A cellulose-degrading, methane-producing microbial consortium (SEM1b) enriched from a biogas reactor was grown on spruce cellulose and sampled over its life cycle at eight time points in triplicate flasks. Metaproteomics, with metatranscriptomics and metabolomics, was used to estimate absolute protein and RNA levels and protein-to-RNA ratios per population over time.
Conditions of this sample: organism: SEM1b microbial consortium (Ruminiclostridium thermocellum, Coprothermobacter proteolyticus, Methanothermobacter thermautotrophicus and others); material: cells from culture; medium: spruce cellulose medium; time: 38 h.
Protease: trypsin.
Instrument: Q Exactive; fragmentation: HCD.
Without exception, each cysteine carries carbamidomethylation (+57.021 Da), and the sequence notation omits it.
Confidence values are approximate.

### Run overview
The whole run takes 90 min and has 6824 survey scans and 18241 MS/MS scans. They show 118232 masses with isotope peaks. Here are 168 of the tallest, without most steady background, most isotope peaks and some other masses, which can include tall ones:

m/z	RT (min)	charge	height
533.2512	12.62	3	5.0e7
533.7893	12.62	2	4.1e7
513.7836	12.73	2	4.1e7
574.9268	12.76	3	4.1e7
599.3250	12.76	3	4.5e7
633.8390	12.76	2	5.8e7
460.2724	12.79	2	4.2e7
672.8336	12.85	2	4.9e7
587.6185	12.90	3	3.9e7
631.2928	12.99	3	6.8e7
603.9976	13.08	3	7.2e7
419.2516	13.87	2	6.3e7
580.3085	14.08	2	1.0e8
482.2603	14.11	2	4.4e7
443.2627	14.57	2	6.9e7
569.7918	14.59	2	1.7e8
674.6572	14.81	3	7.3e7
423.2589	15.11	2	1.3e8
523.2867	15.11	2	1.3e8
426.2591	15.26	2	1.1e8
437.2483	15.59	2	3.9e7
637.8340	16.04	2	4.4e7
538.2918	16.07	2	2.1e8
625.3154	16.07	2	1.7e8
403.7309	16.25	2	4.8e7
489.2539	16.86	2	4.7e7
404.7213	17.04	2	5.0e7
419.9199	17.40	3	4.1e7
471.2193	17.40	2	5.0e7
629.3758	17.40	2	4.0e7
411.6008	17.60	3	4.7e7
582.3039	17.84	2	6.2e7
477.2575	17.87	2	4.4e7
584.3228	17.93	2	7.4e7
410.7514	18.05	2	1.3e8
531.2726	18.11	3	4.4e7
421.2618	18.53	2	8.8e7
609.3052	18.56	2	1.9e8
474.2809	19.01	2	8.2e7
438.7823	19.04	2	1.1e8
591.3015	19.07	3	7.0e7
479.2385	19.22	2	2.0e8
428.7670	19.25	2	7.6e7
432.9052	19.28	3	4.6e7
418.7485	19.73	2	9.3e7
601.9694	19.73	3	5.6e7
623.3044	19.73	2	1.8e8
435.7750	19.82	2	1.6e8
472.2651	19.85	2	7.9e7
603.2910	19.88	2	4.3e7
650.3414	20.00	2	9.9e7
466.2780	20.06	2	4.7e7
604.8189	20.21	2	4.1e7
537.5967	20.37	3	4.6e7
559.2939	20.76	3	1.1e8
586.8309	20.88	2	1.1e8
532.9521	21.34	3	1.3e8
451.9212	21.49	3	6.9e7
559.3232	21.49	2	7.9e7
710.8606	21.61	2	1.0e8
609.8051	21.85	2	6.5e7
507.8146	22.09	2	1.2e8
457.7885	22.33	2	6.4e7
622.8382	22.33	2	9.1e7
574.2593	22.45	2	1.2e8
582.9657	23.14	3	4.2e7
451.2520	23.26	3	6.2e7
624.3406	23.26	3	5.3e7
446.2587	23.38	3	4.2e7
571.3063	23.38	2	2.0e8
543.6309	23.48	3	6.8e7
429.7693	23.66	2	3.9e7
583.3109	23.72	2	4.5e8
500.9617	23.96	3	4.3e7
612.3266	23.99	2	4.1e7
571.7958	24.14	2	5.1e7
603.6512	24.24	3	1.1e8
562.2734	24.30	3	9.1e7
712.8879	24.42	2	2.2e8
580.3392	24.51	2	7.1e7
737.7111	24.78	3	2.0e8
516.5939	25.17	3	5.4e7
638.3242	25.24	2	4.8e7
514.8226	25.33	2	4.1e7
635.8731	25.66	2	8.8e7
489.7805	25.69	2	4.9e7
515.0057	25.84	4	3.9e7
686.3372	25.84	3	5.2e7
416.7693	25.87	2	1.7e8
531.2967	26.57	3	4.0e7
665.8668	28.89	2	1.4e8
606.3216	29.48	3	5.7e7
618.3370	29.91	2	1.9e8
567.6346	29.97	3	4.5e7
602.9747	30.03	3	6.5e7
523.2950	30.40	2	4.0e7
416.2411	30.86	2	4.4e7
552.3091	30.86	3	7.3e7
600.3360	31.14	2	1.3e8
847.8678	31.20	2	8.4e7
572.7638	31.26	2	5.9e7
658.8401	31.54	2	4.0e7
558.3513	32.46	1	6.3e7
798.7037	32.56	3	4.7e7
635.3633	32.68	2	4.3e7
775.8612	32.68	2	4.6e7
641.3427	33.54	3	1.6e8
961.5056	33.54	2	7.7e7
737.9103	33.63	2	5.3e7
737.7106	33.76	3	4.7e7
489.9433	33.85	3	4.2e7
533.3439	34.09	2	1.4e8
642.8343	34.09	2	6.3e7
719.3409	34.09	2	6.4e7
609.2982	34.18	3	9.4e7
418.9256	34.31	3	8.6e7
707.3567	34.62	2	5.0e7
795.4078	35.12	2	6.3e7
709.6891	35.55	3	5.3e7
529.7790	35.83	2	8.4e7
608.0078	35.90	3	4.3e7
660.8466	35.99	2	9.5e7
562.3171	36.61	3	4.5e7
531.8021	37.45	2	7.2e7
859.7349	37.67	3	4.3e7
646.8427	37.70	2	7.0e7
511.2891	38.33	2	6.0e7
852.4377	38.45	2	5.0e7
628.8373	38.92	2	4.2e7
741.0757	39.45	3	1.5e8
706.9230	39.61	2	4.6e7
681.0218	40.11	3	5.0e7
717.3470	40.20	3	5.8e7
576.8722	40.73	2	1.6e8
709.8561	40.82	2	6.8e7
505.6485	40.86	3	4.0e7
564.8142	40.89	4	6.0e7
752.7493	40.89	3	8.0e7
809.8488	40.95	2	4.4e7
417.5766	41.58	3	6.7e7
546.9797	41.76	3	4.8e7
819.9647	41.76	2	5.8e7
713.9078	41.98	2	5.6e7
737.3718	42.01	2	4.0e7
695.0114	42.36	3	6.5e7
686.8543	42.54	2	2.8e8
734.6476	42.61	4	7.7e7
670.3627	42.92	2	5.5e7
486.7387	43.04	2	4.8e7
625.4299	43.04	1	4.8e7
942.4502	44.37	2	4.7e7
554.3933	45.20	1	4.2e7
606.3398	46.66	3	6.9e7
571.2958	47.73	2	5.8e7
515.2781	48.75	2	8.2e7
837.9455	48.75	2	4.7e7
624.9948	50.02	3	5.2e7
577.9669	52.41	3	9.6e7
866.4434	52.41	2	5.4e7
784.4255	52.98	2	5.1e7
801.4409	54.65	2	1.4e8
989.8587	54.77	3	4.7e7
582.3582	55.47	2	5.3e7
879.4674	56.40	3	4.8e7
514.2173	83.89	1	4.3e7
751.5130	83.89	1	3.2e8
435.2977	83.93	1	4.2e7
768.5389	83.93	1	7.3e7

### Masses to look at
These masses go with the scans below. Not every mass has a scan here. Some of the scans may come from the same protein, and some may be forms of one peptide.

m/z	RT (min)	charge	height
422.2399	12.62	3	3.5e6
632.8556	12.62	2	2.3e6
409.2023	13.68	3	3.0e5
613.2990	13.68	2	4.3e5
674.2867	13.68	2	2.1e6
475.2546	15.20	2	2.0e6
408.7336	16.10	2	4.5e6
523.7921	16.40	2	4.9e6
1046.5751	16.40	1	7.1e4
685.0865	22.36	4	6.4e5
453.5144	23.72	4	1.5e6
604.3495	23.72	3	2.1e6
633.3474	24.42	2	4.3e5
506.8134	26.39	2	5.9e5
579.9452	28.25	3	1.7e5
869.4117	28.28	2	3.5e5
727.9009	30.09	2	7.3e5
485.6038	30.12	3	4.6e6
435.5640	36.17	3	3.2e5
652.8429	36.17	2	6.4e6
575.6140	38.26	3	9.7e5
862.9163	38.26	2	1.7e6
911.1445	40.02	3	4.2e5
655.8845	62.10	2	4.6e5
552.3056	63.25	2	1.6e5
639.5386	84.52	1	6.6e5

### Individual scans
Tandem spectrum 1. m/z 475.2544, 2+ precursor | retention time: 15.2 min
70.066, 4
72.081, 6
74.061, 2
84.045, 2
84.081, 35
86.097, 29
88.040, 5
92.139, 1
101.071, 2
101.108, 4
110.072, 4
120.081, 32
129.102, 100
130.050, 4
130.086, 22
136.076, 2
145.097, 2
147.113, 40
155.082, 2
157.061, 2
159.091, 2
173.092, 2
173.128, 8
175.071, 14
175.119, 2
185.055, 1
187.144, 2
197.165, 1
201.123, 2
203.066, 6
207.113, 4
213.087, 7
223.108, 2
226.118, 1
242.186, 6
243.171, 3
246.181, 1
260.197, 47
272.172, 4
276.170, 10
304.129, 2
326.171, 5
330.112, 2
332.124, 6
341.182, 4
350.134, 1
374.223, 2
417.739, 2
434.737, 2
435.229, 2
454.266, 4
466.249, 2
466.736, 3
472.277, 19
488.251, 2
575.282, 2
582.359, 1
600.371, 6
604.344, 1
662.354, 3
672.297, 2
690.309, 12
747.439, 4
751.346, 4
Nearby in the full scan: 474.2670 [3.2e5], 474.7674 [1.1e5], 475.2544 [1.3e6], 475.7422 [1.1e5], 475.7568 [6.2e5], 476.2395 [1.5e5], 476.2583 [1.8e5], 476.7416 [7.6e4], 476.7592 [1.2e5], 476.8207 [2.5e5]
What each peak is:
mz,ion
70.066,P immonium
84.081,K-NH3 immonium
86.097,L/I immonium
88.040,a_1
101.108,K immonium
120.081,F immonium
129.102,y_1-H2O
130.086,y_1-NH3
147.113,y_1
175.071,a_2
185.055,b_2-H2O
203.066,b_2
213.087,internal PD
242.186,y_2-H2O
243.171,y_2-NH3
260.197,y_2
276.170,internal FK
326.171,internal PDL
332.124,b_3-H2O
341.182,internal KPD
350.134,b_3
374.223,y_6++
417.739,y_7++
454.266,y_4-H2O
466.249,p-H2O++
466.736,p-NH3++
472.277,y_4
488.251,internal FKPD
575.282,b_5
582.359,y_5-H2O
600.371,y_5
672.297,b_6-H2O
690.309,b_6
747.439,y_6
Interpretation: DSFKPDLK - 99%
From: Aminotransferase (Cthe_0580, A3DCY7, Acetivibrio thermocellus)

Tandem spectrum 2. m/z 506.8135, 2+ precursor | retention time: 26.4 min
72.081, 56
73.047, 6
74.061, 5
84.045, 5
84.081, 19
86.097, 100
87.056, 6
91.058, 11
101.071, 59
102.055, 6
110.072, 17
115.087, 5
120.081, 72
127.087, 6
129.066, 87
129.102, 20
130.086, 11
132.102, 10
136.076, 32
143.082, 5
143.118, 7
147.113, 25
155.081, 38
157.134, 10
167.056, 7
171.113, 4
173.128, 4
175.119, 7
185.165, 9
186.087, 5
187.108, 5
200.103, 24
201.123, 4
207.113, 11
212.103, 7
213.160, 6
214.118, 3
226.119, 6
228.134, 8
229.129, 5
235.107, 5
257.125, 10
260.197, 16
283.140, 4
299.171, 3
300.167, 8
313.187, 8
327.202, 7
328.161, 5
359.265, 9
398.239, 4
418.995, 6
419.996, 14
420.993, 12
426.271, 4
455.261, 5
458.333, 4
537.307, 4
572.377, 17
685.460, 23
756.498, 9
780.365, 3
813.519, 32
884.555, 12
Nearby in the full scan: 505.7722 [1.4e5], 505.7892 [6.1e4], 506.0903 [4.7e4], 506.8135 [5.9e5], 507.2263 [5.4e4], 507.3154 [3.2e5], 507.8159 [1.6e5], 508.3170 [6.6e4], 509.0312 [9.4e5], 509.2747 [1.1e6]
What each peak is:
mz,ion
72.081,V immonium
84.081,K-NH3 immonium
86.097,L/I immonium
87.056,N immonium
101.071,a_2
115.087,internal AA-CO
129.066,b_2
129.102,y_1-H2O
130.086,y_1-NH3
143.082,internal AA
147.113,y_1
185.165,internal VL-CO
200.103,b_3
213.160,internal VL
214.118,internal NV
228.134,internal LN
229.129,a_4
257.125,b_4
260.197,y_2
299.171,internal ALN
300.167,a_5
313.187,internal NVV
327.202,internal LNV
328.161,b_5
359.265,y_3
398.239,internal ALNV
426.271,internal LNVV
458.333,y_4
572.377,y_5
685.460,y_6
756.498,y_7
813.519,y_8
884.555,y_9
Interpretation: GAAGALNVVLK - 99%
From: Aminotransferase (Cthe_0580, A3DCY7, Acetivibrio thermocellus)

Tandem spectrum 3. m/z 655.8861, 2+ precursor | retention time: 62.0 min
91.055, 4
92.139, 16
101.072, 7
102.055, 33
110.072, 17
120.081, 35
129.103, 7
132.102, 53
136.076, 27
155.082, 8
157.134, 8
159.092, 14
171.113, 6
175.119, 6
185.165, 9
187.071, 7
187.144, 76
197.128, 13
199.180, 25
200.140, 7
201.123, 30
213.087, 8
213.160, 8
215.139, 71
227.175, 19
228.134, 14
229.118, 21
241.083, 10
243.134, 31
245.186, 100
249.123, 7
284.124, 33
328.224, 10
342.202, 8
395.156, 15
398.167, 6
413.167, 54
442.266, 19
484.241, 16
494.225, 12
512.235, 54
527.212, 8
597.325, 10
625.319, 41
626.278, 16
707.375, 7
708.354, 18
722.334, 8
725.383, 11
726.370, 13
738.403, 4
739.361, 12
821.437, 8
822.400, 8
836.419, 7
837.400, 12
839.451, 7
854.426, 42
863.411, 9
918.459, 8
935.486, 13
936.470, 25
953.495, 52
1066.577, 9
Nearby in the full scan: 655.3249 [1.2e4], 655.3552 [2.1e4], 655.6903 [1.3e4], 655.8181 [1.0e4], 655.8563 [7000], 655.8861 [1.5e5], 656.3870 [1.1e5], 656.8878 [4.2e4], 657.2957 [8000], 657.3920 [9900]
What each peak is:
mz,ion
102.055,E immonium
132.102,y_1
155.082,internal PG
185.165,internal VI-CO
187.071,internal GE
187.144,a_2
197.128,b_2-H2O
200.140,internal LN-CO
201.123,internal EV-CO
213.160,internal VI
215.139,b_2
227.175,y_2-H2O
228.134,internal LN
229.118,internal EV
245.186,y_2
284.124,internal PGE
328.224,b_3
342.202,internal EVI
398.167,internal NPGE
413.167,internal PGEE
442.266,b_4
512.235,internal PGEEV
625.319,internal PGEEVI
707.375,b_7-H2O
708.354,b_7-NH3
725.383,b_7
836.419,b_8-H2O
837.400,b_8-NH3
854.426,b_8
935.486,b_9-H2O
936.470,b_9-NH3
953.495,b_9
1066.577,b_10
Interpretation: TLLNPGEEVIIL - 99%
From: Aminotransferase (Cthe_0580, A3DCY7, Acetivibrio thermocellus)

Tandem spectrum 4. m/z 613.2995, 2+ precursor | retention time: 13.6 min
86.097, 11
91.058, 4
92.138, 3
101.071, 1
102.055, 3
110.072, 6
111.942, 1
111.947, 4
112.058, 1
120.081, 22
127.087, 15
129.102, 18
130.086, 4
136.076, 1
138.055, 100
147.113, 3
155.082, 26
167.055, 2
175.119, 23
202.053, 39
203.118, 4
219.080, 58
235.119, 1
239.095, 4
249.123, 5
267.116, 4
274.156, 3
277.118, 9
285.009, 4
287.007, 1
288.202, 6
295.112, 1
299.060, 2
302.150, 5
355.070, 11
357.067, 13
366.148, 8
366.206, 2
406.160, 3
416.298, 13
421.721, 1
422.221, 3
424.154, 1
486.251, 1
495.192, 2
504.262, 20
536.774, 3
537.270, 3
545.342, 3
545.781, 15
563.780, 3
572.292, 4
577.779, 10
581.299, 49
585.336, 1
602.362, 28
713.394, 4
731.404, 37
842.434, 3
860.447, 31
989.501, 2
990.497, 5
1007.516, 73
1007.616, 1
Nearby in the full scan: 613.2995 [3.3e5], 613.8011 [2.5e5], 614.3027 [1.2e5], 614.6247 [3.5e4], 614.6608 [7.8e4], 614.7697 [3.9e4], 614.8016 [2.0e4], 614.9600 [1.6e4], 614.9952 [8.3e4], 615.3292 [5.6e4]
What each peak is:
mz,ion
86.097,L/I immonium
102.055,E immonium
120.081,F immonium
155.082,b_2-CH4SO
175.119,y_1
219.080,b_2
249.123,internal FE-CO
267.116,internal M(+15.99)F-CO
277.118,internal FE
288.202,y_2
295.112,internal M(+15.99)F
302.150,b_3-CH4SO
366.148,b_3
366.206,y_6++
406.160,internal FEE
416.298,y_3
421.721,y_7-H2O++
424.154,internal M(+15.99)FE
495.192,b_4
504.262,y_8++
545.342,y_4
545.781,y_9-CH4SO++
577.779,y_9++
581.299,p-CH4SO++
585.336,y_5-NH3
602.362,y_5
713.394,y_6-H2O
731.404,y_6
842.434,y_7-H2O
860.447,y_7
989.501,y_8-H2O
990.497,y_8-NH3
1007.516,y_8
Interpretation: AM(+15.99)FEEGEKLR - 99%
From: Aminotransferase (Cthe_0580, A3DCY7, Acetivibrio thermocellus)

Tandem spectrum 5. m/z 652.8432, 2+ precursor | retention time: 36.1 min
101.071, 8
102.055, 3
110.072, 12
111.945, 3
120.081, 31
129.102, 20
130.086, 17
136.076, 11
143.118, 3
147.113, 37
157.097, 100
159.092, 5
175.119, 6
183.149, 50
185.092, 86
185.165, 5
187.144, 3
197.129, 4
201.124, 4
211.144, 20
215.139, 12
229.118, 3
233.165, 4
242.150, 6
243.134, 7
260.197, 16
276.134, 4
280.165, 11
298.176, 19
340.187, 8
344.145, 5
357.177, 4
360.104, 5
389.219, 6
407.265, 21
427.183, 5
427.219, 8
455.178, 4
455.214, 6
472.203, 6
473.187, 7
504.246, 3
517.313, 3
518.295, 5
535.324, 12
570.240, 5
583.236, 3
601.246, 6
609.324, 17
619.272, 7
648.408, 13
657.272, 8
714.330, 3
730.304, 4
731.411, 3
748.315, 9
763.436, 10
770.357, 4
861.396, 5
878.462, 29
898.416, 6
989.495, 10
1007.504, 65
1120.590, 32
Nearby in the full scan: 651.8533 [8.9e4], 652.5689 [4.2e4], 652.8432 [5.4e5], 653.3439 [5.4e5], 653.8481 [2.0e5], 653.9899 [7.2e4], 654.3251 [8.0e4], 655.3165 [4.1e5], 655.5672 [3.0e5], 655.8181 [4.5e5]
What each peak is:
mz,ion
101.071,Q immonium
102.055,E immonium
120.081,F immonium
129.102,y_1-H2O
130.086,y_1-NH3
147.113,y_1
157.097,a_2
183.149,internal PI-CO
185.092,b_2
201.124,internal DI-CO
211.144,internal PI
215.139,internal IE-CO
229.118,internal DI
242.150,internal IQ
243.134,internal IE
260.197,y_2
276.134,internal QF
280.165,b_3-H2O
298.176,b_3
340.187,internal PIE
344.145,internal DDI
357.177,internal DIQ
360.104,internal EDD
389.219,internal IQF
407.265,y_3
427.219,b_4
455.214,internal PIED
472.203,internal DDIQ
473.187,internal IEDD
504.246,internal DIQF
517.313,y_4-H2O
518.295,y_4-NH3
535.324,y_4
570.240,internal PIEDD
609.324,y_10++
648.408,y_5
657.272,b_6
763.436,y_6
770.357,b_7
878.462,y_7
898.416,b_8
989.495,y_8-H2O
1007.504,y_8
1120.590,y_9
Interpretation: SPIEDDIQFIK - 99%
From: Aminotransferase (Cthe_0580, A3DCY7, Acetivibrio thermocellus)

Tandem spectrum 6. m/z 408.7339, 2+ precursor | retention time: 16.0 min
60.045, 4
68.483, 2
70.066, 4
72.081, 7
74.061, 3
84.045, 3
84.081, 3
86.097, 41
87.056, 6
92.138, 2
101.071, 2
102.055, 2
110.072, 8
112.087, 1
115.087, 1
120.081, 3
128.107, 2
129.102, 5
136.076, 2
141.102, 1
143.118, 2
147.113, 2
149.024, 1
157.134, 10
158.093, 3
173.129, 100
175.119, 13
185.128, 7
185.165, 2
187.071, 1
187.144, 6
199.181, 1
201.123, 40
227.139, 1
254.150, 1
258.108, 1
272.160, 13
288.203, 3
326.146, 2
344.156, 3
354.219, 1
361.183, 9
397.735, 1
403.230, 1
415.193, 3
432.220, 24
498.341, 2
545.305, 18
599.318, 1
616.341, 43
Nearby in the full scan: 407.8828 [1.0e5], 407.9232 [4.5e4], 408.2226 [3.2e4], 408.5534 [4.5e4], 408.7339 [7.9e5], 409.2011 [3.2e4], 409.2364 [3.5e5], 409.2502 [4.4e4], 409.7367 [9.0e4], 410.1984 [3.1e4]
What each peak is:
mz,ion
60.045,a_1
84.045,E-H2O immonium
86.097,L/I immonium
102.055,E immonium
112.087,R-NH3 immonium
157.134,internal LA-CO
158.093,y_1-NH3
173.129,a_2
175.119,y_1
185.128,internal LA
187.071,internal GE
201.123,b_2
254.150,b_3-H2O
258.108,internal AGE
272.160,b_3
344.156,y_3-NH3
361.183,y_3
415.193,y_4-NH3
432.220,y_4
545.305,y_5
599.318,y_6-NH3
616.341,y_6
Interpretation: SLALAGER - 99%
From: Aminotransferase (Cthe_0580, A3DCY7, Acetivibrio thermocellus)

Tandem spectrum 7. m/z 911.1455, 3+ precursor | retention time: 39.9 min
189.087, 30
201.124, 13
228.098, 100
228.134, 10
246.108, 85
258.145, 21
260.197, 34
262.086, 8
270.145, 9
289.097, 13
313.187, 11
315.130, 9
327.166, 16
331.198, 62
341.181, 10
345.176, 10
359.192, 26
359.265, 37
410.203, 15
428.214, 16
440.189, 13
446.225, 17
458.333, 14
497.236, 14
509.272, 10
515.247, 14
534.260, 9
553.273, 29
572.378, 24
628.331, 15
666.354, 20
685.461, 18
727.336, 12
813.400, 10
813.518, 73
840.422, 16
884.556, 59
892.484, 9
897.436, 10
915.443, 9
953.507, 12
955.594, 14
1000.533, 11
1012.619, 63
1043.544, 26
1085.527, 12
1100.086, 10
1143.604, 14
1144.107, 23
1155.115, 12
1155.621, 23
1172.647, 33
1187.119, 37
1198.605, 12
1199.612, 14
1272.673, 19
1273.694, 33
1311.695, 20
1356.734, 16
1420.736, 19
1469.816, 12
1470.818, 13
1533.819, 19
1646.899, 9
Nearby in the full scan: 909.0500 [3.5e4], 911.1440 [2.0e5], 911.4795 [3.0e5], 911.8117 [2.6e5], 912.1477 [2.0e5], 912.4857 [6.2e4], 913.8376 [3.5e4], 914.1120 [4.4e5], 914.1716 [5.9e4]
Compared with scan 2, the neutral mass is about 1718.80 Da heavier. Recurring here: that scan's y_2, y_3, y_4, y_5, y_6, y_8 and y_9.
What each peak is:
mz,ion
189.087,b_2
201.124,internal LS
228.098,b_3-H2O
228.134,internal LN
246.108,b_3
258.145,internal SGL
260.197,y_2
262.086,internal TC
289.097,internal CGA
313.187,internal NVV
331.198,a_4
341.181,b_4-H2O
345.176,internal SGLS
359.192,b_4
359.265,y_3
428.214,b_5-H2O
440.189,internal SSQH
446.225,b_5
458.333,y_4
515.247,b_6-H2O
534.260,b_11-H2O++
572.378,y_5
628.331,b_7-H2O
685.461,y_6
813.518,y_8
884.556,y_9
892.484,y_17++
955.594,y_10
1012.619,y_11
1043.544,y_20++
1085.527,b_11
1100.086,y_21++
1143.604,y_22++
1144.107,y_22++ isotope
1155.115,y_23-CH4SO++
1155.621,y_12-NH3
1172.647,y_12
1187.119,y_23++
1198.605,b_12
1199.612,b_12 isotope
1273.694,y_13
1311.695,b_13
1356.734,y_14-CH4SO
1420.736,y_14
1469.816,y_15-CH4SO
1470.818,y_15-CH4SO isotope
1533.819,y_15
1646.899,y_16
Interpretation: TSGLSSISSQHIIM(+15.99)TCGAAGALNVVLK - 99%
From: Aminotransferase (Cthe_0580, A3DCY7, Acetivibrio thermocellus)

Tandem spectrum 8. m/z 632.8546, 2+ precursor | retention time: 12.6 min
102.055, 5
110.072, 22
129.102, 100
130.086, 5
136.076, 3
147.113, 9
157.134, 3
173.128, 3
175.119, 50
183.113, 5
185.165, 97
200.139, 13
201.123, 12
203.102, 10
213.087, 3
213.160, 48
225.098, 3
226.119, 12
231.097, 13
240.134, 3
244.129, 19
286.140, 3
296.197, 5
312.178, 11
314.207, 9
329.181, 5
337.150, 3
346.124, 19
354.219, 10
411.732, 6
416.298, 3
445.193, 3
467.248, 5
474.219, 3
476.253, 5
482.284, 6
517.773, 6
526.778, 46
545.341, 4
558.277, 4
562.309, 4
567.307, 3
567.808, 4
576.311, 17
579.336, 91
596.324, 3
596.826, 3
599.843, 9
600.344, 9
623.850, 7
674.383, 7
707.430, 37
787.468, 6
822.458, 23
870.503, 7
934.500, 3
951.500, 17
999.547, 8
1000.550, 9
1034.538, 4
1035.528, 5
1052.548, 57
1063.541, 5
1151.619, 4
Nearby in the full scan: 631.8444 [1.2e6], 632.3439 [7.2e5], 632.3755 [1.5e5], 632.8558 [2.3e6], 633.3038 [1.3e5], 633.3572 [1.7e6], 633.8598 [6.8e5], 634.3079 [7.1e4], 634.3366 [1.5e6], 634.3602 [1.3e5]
What each peak is:
mz,ion
102.055,E immonium
110.072,H immonium
173.128,internal VT-CO
175.119,y_1
183.113,internal VT-H2O
185.165,a_2
201.123,internal VT
203.102,internal TE-CO
213.087,internal TE-H2O
213.160,b_2
231.097,internal TE
244.129,internal DK
296.197,b_3-H2O
312.178,y_2
314.207,b_3
346.124,internal TED
354.219,y_6++
411.732,y_7++
445.193,internal VTED
467.248,y_8-H2O++
474.219,internal TEDK
476.253,y_8++
482.284,y_4
517.773,y_9-H2O++
526.778,y_9++
558.277,b_5
562.309,y_5-NH3
567.307,y_10-H2O++
567.808,y_10-H2O++ isotope
576.311,y_10++
579.336,y_5
623.850,p-H2O++
707.430,y_6
822.458,y_7
951.500,y_8
1034.538,y_9-H2O
1035.528,y_9-NH3
1052.548,y_9
1151.619,y_10
Interpretation: IVTEDKPGIHR - 99%
From: Aminotransferase (Cthe_0580, A3DCY7, Acetivibrio thermocellus)

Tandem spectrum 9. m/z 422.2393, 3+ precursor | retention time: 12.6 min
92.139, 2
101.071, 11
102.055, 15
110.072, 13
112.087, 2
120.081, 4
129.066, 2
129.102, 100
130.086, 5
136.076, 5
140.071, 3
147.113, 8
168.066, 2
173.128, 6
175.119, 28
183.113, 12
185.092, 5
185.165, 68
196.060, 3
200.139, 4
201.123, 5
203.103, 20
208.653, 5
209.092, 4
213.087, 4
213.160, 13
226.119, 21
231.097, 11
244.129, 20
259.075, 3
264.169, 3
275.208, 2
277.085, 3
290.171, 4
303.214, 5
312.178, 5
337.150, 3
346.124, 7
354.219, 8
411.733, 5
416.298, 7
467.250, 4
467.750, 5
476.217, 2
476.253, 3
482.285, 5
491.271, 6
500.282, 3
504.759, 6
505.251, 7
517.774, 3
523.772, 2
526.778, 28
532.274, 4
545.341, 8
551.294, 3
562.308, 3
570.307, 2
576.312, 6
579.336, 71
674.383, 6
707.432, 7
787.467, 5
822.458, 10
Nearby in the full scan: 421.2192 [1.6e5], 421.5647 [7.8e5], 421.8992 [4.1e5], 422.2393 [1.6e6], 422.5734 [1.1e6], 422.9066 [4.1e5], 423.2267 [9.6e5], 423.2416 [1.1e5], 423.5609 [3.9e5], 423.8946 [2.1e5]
Same neutral mass as scan 8, in a different charge state and at about the same time. The peaks in common include scan 8's y_5, y_6, y_6++, y_7, y_7++, y_8++, y_9++ and y_10++.
What each peak is:
mz,ion
102.055,E immonium
110.072,H immonium
112.087,R-NH3 immonium
173.128,internal VT-CO
175.119,y_1
183.113,internal VT-H2O
185.165,a_2
201.123,internal VT
203.103,internal TE-CO
213.087,internal TE-H2O
213.160,b_2
231.097,internal TE
244.129,internal DK
290.171,y_5++
312.178,y_2
346.124,internal TED
354.219,y_6++
411.733,y_7++
467.250,y_8-H2O++
476.253,y_8++
482.285,y_4
517.774,y_9-H2O++
526.778,y_9++
562.308,y_5-NH3
576.312,y_10++
579.336,y_5
707.432,y_6
822.458,y_7
Interpretation: IVTEDKPGIHR - 99%
From: Aminotransferase (Cthe_0580, A3DCY7, Acetivibrio thermocellus)

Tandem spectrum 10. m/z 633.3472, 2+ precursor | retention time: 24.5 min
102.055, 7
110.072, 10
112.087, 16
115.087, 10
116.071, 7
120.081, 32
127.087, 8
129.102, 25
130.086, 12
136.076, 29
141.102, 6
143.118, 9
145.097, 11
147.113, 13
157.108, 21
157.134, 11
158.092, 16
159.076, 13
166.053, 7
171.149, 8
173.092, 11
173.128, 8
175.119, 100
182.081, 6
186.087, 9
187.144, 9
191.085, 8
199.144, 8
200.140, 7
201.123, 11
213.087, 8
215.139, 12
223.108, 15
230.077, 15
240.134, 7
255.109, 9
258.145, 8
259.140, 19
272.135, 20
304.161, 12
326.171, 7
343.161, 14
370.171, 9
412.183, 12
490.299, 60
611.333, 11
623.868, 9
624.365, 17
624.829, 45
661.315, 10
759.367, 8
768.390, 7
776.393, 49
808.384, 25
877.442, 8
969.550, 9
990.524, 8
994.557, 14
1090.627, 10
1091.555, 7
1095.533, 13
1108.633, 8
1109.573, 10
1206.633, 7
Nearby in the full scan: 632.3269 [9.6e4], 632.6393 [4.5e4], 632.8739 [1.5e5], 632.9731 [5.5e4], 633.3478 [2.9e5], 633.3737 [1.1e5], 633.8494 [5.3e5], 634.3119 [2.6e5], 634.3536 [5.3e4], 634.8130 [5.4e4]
What each peak is:
mz,ion
112.087,R-NH3 immonium
136.076,Y immonium
157.108,y_1-H2O
158.092,y_1-NH3
175.119,y_1
187.144,internal TL-CO
215.139,internal TL
255.109,b_2-NH3
259.140,y_2-NH3
272.135,b_2
490.299,y_4
624.829,p-NH3++
759.367,b_6-NH3
768.390,y_6
776.393,b_6
877.442,b_7
990.524,b_8
994.557,y_8
Interpretation: RDLIYDTLTR - 99%
From: Aminotransferase (Cthe_0580, A3DCY7, Acetivibrio thermocellus)

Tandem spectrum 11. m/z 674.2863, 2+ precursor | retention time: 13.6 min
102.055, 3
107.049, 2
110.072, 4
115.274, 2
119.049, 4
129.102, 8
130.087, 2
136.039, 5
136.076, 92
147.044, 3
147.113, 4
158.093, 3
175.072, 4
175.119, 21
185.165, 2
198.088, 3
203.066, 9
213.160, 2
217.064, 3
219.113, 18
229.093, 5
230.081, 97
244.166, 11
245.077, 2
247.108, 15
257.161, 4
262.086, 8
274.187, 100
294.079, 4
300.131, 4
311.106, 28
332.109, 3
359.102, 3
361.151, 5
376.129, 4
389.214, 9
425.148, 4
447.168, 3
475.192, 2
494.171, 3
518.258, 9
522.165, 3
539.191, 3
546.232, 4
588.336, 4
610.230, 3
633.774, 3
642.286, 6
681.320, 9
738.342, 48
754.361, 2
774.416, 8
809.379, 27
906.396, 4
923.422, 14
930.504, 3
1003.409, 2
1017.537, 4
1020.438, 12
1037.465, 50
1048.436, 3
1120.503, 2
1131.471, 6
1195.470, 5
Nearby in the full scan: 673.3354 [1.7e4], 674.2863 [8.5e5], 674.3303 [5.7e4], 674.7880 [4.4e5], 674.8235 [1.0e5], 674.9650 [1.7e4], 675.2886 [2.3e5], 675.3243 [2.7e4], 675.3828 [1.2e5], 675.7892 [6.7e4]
What each peak is:
mz,ion
102.055,E immonium
136.076,Y immonium
158.093,y_1-NH3
175.119,y_1
229.093,internal NN
245.077,internal ED
247.108,b_2-CH4SO
257.161,y_2-NH3
262.086,internal M(+15.99)N
274.187,y_2
300.131,internal NNA
311.106,b_2
361.151,b_3-CH4SO
376.129,internal M(+15.99)NN
389.214,y_3
425.148,b_3
447.168,internal M(+15.99)NNA
475.192,b_4-CH4SO
518.258,y_4
522.165,b_4-NH3
539.191,b_4
546.232,b_5-CH4SO
610.230,b_5
642.286,p-CH4SO++
681.320,y_5
738.342,y_6
809.379,y_7
906.396,y_8-NH3
923.422,y_8
1020.438,y_9-NH3
1037.465,y_9
1120.503,y_10-CH4SO
Interpretation: YM(+15.99)NNAGYEDVR - 99%
From: Aminotransferase (Cthe_0580, A3DCY7, Acetivibrio thermocellus)

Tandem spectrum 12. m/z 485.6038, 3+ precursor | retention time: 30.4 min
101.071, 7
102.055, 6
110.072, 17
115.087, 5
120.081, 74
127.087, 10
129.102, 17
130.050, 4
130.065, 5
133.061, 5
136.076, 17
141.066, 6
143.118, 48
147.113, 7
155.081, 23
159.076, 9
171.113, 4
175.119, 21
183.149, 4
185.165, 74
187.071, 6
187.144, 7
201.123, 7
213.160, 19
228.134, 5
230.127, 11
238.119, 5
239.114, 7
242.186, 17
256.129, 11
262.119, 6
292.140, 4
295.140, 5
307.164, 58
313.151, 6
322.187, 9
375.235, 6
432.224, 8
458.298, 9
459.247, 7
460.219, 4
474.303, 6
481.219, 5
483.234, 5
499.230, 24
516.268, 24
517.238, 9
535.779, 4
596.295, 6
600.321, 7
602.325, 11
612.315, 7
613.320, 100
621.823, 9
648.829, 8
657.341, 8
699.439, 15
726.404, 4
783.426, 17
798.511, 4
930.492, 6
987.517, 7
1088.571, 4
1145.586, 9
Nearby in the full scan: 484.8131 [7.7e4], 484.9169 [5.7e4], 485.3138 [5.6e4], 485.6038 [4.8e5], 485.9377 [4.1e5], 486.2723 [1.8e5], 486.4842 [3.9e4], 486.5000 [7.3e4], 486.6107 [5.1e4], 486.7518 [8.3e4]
What each peak is:
mz,ion
110.072,H immonium
120.081,F immonium
127.087,internal PG-CO
141.066,internal GT-H2O
143.118,internal GL-CO
155.081,internal PG
159.076,internal GT
171.113,internal GL
175.119,y_1
185.165,a_2
213.160,b_2
230.127,y_3++
238.119,internal PGT-H2O
256.129,internal PGT
262.119,internal GFG
292.140,internal PGH
307.164,y_5++
313.151,internal PGTG
322.187,y_2
459.247,y_3
460.219,internal PGTGF
516.268,y_4
517.238,internal PGTGFG
535.779,y_10-H2O++
596.295,y_5-NH3
613.320,y_5
621.823,y_12++
726.404,y_6
783.426,y_7
930.492,y_8
987.517,y_9
1088.571,y_10
1145.586,y_11
Interpretation: LVPGTGFGLPGHFR - 99%
From: Aminotransferase (Cthe_0580, A3DCY7, Acetivibrio thermocellus)

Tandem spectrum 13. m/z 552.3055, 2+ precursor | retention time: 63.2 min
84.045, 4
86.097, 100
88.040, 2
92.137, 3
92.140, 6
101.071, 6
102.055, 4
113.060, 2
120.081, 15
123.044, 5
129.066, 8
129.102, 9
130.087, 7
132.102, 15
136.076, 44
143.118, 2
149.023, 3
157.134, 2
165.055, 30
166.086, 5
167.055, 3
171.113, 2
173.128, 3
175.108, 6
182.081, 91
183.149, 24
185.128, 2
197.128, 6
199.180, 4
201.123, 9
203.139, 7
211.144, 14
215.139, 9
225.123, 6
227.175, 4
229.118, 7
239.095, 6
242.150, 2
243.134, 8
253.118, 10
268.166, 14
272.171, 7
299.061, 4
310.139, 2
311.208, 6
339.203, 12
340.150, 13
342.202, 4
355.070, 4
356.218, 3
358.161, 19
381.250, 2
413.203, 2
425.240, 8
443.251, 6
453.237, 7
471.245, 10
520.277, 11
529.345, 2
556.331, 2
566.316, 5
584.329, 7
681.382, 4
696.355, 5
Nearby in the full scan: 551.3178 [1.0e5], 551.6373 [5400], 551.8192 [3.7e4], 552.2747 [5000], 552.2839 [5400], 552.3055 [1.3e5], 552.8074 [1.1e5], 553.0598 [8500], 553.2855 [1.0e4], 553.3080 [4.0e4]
What each peak is:
mz,ion
84.045,E-H2O immonium
86.097,L/I immonium
88.040,D immonium
101.071,internal GA-CO
102.055,a_1
129.066,internal GA
136.076,Y immonium
143.118,internal IG-CO
171.113,internal IG
182.081,y_1
183.149,internal LP-CO
199.180,internal IL-CO
201.123,internal LD-CO
211.144,internal LP
215.139,a_2
225.123,b_2-H2O
227.175,internal IL
229.118,internal LD
242.150,internal IGA
243.134,b_2
253.118,y_2
268.166,internal PIG
310.139,y_3
339.203,internal PIGA
340.150,b_3-H2O
342.202,internal LDI
358.161,b_3
381.250,internal LPIG
443.251,a_4
453.237,b_4-H2O
471.245,b_4
520.277,y_5
556.331,a_5
566.316,b_5-H2O
584.329,b_5
681.382,b_6
Interpretation: ELDILPIGAY - 99%
From: Carbon monoxide dehydrogenase (Cthe_2801, A3DJ71, Acetivibrio thermocellus)

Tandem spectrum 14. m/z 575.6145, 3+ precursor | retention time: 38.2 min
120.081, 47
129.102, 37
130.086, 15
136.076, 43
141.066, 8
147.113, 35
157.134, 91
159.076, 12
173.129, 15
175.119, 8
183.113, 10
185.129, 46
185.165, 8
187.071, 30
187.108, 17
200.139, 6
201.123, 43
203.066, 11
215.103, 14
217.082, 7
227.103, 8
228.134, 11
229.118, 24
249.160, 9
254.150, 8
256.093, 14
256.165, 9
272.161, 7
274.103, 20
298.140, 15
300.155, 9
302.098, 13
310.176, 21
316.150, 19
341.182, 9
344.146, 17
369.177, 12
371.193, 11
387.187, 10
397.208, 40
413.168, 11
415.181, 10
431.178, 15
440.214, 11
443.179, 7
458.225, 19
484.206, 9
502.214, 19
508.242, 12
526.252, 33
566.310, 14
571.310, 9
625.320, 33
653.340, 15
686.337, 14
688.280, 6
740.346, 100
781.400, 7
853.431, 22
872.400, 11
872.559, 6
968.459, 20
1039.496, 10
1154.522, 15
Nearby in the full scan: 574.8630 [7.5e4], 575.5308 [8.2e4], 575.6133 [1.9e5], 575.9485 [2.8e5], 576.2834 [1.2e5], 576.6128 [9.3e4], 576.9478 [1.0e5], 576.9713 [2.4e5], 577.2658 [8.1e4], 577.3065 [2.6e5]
What each peak is:
mz,ion
129.102,y_1-H2O
130.086,y_1-NH3
136.076,Y immonium
147.113,y_1
157.134,a_2
159.076,internal AD-CO
173.129,internal SL-CO
183.113,internal SL-H2O
185.129,b_2
187.071,internal AD
187.108,internal DV-CO
201.123,internal SL
203.066,internal DS
215.103,internal DV
217.082,internal ES
229.118,internal LD
256.093,internal ADS-H2O
256.165,b_3
274.103,internal ADS
298.140,internal DSL-H2O
300.155,internal IAD
302.098,internal DAD
310.176,y_2
316.150,internal DSL
344.146,internal DID
371.193,b_4
387.187,internal IADS
397.208,y_3
415.181,internal LDAD
431.178,internal DSLD
440.214,b_5-H2O
458.225,b_5
508.242,y_4-H2O
526.252,y_4
571.310,b_6
625.320,y_5
686.337,b_7
740.346,y_6
853.431,y_7
872.400,b_9
968.459,y_8
1039.496,y_9
1154.522,y_10
Interpretation: AIADSLDADIDVESYK - 99%
From: Aminotransferase (Cthe_0580, A3DCY7, Acetivibrio thermocellus)

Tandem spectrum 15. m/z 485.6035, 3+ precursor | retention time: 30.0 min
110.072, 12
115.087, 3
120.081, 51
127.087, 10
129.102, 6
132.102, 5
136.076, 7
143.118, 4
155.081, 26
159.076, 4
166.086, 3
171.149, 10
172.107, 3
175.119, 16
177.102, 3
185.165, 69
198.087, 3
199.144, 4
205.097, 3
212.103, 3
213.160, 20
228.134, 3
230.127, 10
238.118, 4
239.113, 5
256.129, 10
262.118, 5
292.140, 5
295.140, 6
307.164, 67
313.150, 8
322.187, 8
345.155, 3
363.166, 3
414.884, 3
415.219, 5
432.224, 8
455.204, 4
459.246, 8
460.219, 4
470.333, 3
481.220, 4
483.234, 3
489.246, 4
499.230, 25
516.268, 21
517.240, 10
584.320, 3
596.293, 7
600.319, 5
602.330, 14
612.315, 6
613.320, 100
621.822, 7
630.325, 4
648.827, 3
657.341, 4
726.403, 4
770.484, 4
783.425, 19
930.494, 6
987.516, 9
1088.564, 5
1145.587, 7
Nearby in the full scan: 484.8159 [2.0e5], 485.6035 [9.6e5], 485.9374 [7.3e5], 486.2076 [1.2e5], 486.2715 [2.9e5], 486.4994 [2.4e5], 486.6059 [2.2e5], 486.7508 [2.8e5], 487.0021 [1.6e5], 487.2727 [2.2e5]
Same precursor as scan 12 and at about the same time. Shared peaks include scan 12's y_5++, y_6, y_7, y_8, y_9, y_10, y_11 and y_12++.
What each peak is:
mz,ion
110.072,H immonium
120.081,F immonium
127.087,internal PG-CO
155.081,internal PG
159.076,internal GT
175.119,y_1
177.102,internal GF-CO
185.165,a_2
205.097,internal GF
213.160,b_2
230.127,y_3++
238.118,internal PGT-H2O
256.129,internal PGT
262.118,internal GFG
292.140,internal PGH
307.164,y_5++
313.150,internal PGTG
322.187,y_2
363.166,internal GTGF
414.884,y_12+++
459.246,y_3
460.219,internal PGTGF
516.268,y_4
517.240,internal PGTGFG
596.293,y_5-NH3
613.320,y_5
621.822,y_12++
726.403,y_6
783.425,y_7
930.494,y_8
987.516,y_9
1088.564,y_10
1145.587,y_11
Interpretation: LVPGTGFGLPGHFR - 99%
From: Aminotransferase (Cthe_0580, A3DCY7, Acetivibrio thermocellus)

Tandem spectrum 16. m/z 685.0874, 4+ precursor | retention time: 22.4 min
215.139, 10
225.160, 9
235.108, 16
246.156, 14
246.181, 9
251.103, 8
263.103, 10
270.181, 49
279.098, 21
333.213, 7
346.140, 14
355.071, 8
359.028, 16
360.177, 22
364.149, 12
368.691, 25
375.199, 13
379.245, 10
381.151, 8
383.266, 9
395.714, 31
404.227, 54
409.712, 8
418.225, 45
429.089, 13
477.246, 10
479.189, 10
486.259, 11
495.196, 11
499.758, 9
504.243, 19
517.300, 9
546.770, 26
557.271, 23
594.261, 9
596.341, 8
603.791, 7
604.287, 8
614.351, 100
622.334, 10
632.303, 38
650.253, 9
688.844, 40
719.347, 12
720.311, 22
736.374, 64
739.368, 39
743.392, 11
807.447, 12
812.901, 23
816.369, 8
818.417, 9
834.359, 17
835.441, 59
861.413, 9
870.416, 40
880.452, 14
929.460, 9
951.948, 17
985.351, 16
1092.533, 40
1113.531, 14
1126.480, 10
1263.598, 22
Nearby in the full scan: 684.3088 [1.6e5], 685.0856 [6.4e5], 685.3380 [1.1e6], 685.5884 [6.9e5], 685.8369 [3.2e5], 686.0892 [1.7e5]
What each peak is:
mz,ion
215.139,internal TL
225.160,b_2-NH3
235.108,internal DF-CO
246.181,y_2
251.103,internal YD-CO
263.103,internal DF
279.098,internal YD
333.213,y_3
346.140,internal DFT-H2O
360.177,b_7-NH3++
364.149,internal DFT
368.691,b_7++
379.245,b_3
381.151,internal HGAD
409.712,b_8-NH3++
418.225,b_8++
479.189,internal PDHE
499.758,b_9++
517.300,y_5
546.770,y_10++
557.271,b_10++
596.341,y_6-H2O
603.791,y_11++
604.287,y_11++ isotope
614.351,y_6
622.334,b_6
632.303,y_12++
688.844,y_13++
719.347,b_7-NH3
736.374,b_7
739.368,y_14++
743.392,y_7
807.447,a_8
812.901,y_15++
818.417,b_8-NH3
835.441,b_8
861.413,y_16-H2O++
870.416,y_16++
880.452,y_8
951.948,y_17++
1092.533,y_10
1113.531,b_10
1263.598,y_12
Interpretation: KIHGADNVYDFTLGNPDHEPPSSVK - 99%
From: Aminotransferase (Cthe_0580, A3DCY7, Acetivibrio thermocellus)

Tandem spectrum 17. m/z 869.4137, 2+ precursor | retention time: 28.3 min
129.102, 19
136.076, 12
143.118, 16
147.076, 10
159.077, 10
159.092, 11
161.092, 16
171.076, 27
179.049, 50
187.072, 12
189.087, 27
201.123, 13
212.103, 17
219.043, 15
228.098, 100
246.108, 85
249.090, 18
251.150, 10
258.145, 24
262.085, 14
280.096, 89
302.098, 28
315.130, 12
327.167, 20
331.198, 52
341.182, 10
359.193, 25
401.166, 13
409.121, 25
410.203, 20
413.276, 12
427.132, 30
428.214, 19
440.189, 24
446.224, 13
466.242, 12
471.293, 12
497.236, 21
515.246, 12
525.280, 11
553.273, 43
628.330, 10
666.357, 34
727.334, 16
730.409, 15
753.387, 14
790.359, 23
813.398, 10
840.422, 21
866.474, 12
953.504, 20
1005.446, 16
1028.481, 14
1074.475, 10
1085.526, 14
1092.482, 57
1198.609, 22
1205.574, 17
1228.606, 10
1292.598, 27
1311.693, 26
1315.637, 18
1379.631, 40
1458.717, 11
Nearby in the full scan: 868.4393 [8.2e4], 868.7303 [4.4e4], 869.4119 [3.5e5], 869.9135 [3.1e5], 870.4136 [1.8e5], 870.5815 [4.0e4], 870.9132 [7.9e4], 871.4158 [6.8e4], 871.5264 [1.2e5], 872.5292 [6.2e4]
Relative to scan 7, the neutral mass is about 993.60 Da lighter. Recurring here: that scan's b_2, b_3, b_4, b_5, b_11, b_12 and b_13. Moved by the same mass: scan 7's y_12 to 179.049 (y_1 here), y_13 to 280.096 (y_2 here), y_14 to 427.132 (y_3 here).
What each peak is:
mz,ion
161.092,a_2
171.076,b_2-H2O
179.049,y_1
189.087,b_2
201.123,internal LS
228.098,b_3-H2O
246.108,b_3
249.090,internal M(+15.99)T
251.150,internal HI
258.145,internal SGL
262.085,y_2-H2O
280.096,y_2
331.198,a_4
341.182,b_4-H2O
359.193,b_4
409.121,y_3-H2O
427.132,y_3
428.214,b_5-H2O
440.189,internal SSQH
446.224,b_5
466.242,internal SQHI
515.246,b_6-H2O
628.330,b_7-H2O
790.359,y_6
1005.446,y_8
1028.481,y_9-CH4SO
1074.475,y_9-H2O
1085.526,b_11
1092.482,y_9
1198.609,b_12
1205.574,y_10
1228.606,y_11-CH4SO
1292.598,y_11
1311.693,b_13
1315.637,y_12-CH4SO
1379.631,y_12
1458.717,b_14
Interpretation: TSGLSSISSQHIIM(+15.99)TC - 99%
From: Aminotransferase (Cthe_0580, A3DCY7, Acetivibrio thermocellus)

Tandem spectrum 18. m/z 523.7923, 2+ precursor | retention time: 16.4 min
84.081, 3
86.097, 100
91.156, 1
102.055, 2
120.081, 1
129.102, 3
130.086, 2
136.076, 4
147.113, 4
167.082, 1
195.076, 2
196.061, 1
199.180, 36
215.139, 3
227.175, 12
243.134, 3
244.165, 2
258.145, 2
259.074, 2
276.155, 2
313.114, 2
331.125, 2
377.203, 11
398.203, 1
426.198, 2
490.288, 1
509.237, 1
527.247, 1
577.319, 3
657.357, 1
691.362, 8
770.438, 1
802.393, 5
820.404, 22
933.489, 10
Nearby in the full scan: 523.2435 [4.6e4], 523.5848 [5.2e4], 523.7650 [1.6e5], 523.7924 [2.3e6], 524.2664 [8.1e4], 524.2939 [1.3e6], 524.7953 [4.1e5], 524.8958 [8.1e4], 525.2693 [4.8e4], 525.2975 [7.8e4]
What each peak is:
mz,ion
84.081,K-NH3 immonium
86.097,L/I immonium
102.055,E immonium
129.102,y_1-H2O
130.086,y_1-NH3
147.113,y_1
199.180,a_2
215.139,internal IT
227.175,b_2
243.134,internal LE
258.145,y_2-H2O
276.155,y_2
313.114,internal ENS-H2O
331.125,internal ENS
377.203,y_3
490.288,y_4
577.319,y_5
691.362,y_6
802.393,y_7-H2O
820.404,y_7
933.489,y_8
Interpretation: ILENSITEK - 99%
From: Aminotransferase (Cthe_0580, A3DCY7, Acetivibrio thermocellus)

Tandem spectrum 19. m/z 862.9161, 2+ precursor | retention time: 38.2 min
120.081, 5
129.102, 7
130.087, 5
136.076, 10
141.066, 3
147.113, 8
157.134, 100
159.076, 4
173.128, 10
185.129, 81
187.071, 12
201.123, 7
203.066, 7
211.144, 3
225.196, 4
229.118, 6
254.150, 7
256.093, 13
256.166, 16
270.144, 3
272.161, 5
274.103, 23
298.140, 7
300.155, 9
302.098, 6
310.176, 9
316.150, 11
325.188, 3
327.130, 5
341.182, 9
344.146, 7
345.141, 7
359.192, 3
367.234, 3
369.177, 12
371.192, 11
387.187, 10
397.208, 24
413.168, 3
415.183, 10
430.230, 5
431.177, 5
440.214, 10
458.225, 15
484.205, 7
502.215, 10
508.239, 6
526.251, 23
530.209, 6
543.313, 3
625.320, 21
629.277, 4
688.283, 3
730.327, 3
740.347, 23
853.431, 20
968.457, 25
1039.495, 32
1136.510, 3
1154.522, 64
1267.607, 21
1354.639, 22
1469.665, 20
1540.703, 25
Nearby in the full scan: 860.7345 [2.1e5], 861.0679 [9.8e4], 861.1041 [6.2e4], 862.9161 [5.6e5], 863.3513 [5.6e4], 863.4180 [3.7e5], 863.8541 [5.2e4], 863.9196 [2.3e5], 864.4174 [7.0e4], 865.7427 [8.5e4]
Same neutral mass as scan 14, in a different charge state and at about the same time. Recurring here: scan 14's y_3, y_4, y_5, y_6, y_7, y_8, y_9 and y_10.
What each peak is:
mz,ion
129.102,y_1-H2O
130.087,y_1-NH3
136.076,Y immonium
147.113,y_1
157.134,a_2
159.076,internal AD-CO
173.128,internal SL-CO
185.129,b_2
187.071,internal AD
201.123,internal SL
203.066,internal DS
229.118,internal LD
256.093,internal ADS-H2O
256.166,b_3
274.103,internal ADS
298.140,internal DSL-H2O
300.155,internal IAD
302.098,internal DAD
310.176,y_2
316.150,internal DSL
344.146,internal DID
371.192,b_4
387.187,internal IADS
397.208,y_3
415.183,internal LDAD
430.230,a_5
431.177,internal DSLD
440.214,b_5-H2O
458.225,b_5
508.239,y_4-H2O
526.251,y_4
625.320,y_5
740.347,y_6
853.431,y_7
968.457,y_8
1039.495,y_9
1136.510,y_10-H2O
1154.522,y_10
1267.607,y_11
1354.639,y_12
1469.665,y_13
1540.703,y_14
Interpretation: AIADSLDADIDVESYK - 99%
From: Aminotransferase (Cthe_0580, A3DCY7, Acetivibrio thermocellus)

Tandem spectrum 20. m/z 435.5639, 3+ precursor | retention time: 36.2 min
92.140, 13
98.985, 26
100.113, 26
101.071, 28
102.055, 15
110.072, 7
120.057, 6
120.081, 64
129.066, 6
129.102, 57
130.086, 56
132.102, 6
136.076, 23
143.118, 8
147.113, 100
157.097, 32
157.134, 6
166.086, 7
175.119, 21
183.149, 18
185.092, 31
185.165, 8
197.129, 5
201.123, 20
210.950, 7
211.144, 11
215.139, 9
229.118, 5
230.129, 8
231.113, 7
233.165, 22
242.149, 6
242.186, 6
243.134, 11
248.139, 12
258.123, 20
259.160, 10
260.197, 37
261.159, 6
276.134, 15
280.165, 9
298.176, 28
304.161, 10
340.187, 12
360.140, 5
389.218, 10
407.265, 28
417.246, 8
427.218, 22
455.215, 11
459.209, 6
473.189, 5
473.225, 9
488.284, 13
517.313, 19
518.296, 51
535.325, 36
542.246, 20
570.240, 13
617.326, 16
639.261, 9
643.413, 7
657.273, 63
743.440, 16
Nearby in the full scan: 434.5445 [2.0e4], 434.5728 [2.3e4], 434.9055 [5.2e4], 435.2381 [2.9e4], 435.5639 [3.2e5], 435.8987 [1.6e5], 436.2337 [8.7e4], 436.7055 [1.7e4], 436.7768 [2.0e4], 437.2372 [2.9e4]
Same neutral mass as scan 5, at another charge and at about the same time. The peaks in common include that scan's b_2, b_3, b_4, b_6, y_1, y_2, y_3 and y_4.
What each peak is:
mz,ion
101.071,Q immonium
102.055,E immonium
120.081,F immonium
129.102,y_1-H2O
130.086,y_1-NH3
147.113,y_1
157.097,a_2
183.149,internal PI-CO
185.092,b_2
201.123,internal DI-CO
211.144,internal PI
215.139,internal IE-CO
229.118,internal DI
233.165,internal FI-CO
242.149,internal IQ
242.186,y_2-H2O
243.134,internal IE
248.139,internal QF-CO
260.197,y_2
261.159,internal FI
276.134,internal QF
280.165,b_3-H2O
298.176,b_3
340.187,internal PIE
389.218,internal IQF
407.265,y_3
427.218,b_4
455.215,internal PIED
473.189,internal IEDD
517.313,y_4-H2O
518.296,y_4-NH3
535.325,y_4
542.246,b_5
570.240,internal PIEDD
639.261,b_6-H2O
657.273,b_6
Interpretation: SPIEDDIQFIK - 98%
From: Aminotransferase (Cthe_0580, A3DCY7, Acetivibrio thermocellus)

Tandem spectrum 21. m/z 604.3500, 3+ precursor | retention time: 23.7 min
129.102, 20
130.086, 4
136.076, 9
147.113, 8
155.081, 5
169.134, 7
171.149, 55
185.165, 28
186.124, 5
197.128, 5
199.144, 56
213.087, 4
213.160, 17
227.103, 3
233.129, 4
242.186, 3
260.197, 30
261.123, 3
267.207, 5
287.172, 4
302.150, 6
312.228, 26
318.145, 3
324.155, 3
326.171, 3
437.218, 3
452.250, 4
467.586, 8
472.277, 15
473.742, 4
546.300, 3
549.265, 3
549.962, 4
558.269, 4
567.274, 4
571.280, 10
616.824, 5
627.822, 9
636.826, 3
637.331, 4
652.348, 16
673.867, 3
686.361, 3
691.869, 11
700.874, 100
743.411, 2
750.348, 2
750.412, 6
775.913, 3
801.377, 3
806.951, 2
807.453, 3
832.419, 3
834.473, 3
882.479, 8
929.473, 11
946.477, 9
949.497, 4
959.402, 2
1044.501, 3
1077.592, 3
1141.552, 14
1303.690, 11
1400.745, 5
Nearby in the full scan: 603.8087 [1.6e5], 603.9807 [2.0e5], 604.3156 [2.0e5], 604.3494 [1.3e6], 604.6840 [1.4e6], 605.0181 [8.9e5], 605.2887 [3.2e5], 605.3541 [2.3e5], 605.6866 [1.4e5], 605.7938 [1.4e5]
Compared with scan 1, the neutral mass is about 861.53 Da heavier. Shared peaks include that scan's y_1, y_2 and y_4.
What each peak is:
mz,ion
129.102,y_1-H2O
130.086,y_1-NH3
147.113,y_1
169.134,internal VP-CO
171.149,a_2
185.165,internal VI-CO
197.128,internal VP
199.144,b_2
213.087,internal PD
213.160,internal VI
227.103,internal PE
242.186,y_2-H2O
260.197,y_2
312.228,b_3
324.155,internal PPE
326.171,internal PDL
452.250,internal PPEK
472.277,y_4
567.274,internal PPEKD
652.348,y_11++
691.869,y_12-H2O++
700.874,y_12++
750.412,y_13++
806.951,y_14++
807.453,y_14++ isotope
834.473,y_7
949.497,y_8
1077.592,y_9
1303.690,y_11
1400.745,y_12
Interpretation: VVIVPPEKDSFKPDLK - 99%
From: Aminotransferase (Cthe_0580, A3DCY7, Acetivibrio thermocellus)

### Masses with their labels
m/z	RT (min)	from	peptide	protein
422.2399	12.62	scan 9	IVTEDKPGIHR	Aminotransferase (A3DCY7)
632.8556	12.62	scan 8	IVTEDKPGIHR	Aminotransferase (A3DCY7)
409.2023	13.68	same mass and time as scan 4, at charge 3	AM(+15.99)FEEGEKLR	Aminotransferase (A3DCY7)
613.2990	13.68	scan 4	AM(+15.99)FEEGEKLR	Aminotransferase (A3DCY7)
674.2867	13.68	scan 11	YM(+15.99)NNAGYEDVR	Aminotransferase (A3DCY7)
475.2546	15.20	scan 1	DSFKPDLK	Aminotransferase (A3DCY7)
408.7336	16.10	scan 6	SLALAGER	Aminotransferase (A3DCY7)
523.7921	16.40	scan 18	ILENSITEK	Aminotransferase (A3DCY7)
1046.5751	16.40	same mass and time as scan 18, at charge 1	ILENSITEK	Aminotransferase (A3DCY7)
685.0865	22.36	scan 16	KIHGADNVYDFTLGNPDHEPPSSVK	Aminotransferase (A3DCY7)
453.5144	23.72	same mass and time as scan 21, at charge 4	VVIVPPEKDSFKPDLK	Aminotransferase (A3DCY7)
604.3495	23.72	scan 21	VVIVPPEKDSFKPDLK	Aminotransferase (A3DCY7)
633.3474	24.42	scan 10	RDLIYDTLTR	Aminotransferase (A3DCY7)
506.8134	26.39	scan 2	GAAGALNVVLK	Aminotransferase (A3DCY7)
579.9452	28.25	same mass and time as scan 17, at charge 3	TSGLSSISSQHIIM(+15.99)TC	Aminotransferase (A3DCY7)
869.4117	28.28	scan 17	TSGLSSISSQHIIM(+15.99)TC	Aminotransferase (A3DCY7)
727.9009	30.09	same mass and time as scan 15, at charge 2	LVPGTGFGLPGHFR	Aminotransferase (A3DCY7)
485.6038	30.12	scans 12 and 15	LVPGTGFGLPGHFR	Aminotransferase (A3DCY7)
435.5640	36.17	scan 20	SPIEDDIQFIK	Aminotransferase (A3DCY7)
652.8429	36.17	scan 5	SPIEDDIQFIK	Aminotransferase (A3DCY7)
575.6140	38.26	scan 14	AIADSLDADIDVESYK	Aminotransferase (A3DCY7)
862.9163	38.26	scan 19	AIADSLDADIDVESYK	Aminotransferase (A3DCY7)
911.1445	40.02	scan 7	TSGLSSISSQHIIM(+15.99)TCGAAGALNVVLK	Aminotransferase (A3DCY7)
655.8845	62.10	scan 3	TLLNPGEEVIIL	Aminotransferase (A3DCY7)
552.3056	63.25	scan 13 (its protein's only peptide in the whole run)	ELDILPIGAY	Carbon monoxide dehydrogenase (A3DJ71) (rests on one peptide)
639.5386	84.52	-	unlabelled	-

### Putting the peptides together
- Scans 1, 2, 3, 4, 5, 6, 7, 8, 9, 10, 11, 12, 14, 15, 16, 17, 18, 19, 20 and 21: 16 peptides of Aminotransferase (Cthe_0580, A3DCY7, Acetivibrio thermocellus). These scans cover residues 18-52, 58-79, 89-127, 145-169, 246-253, 292-307, 310-319, 337-347 and 356-369 of its 397 residues.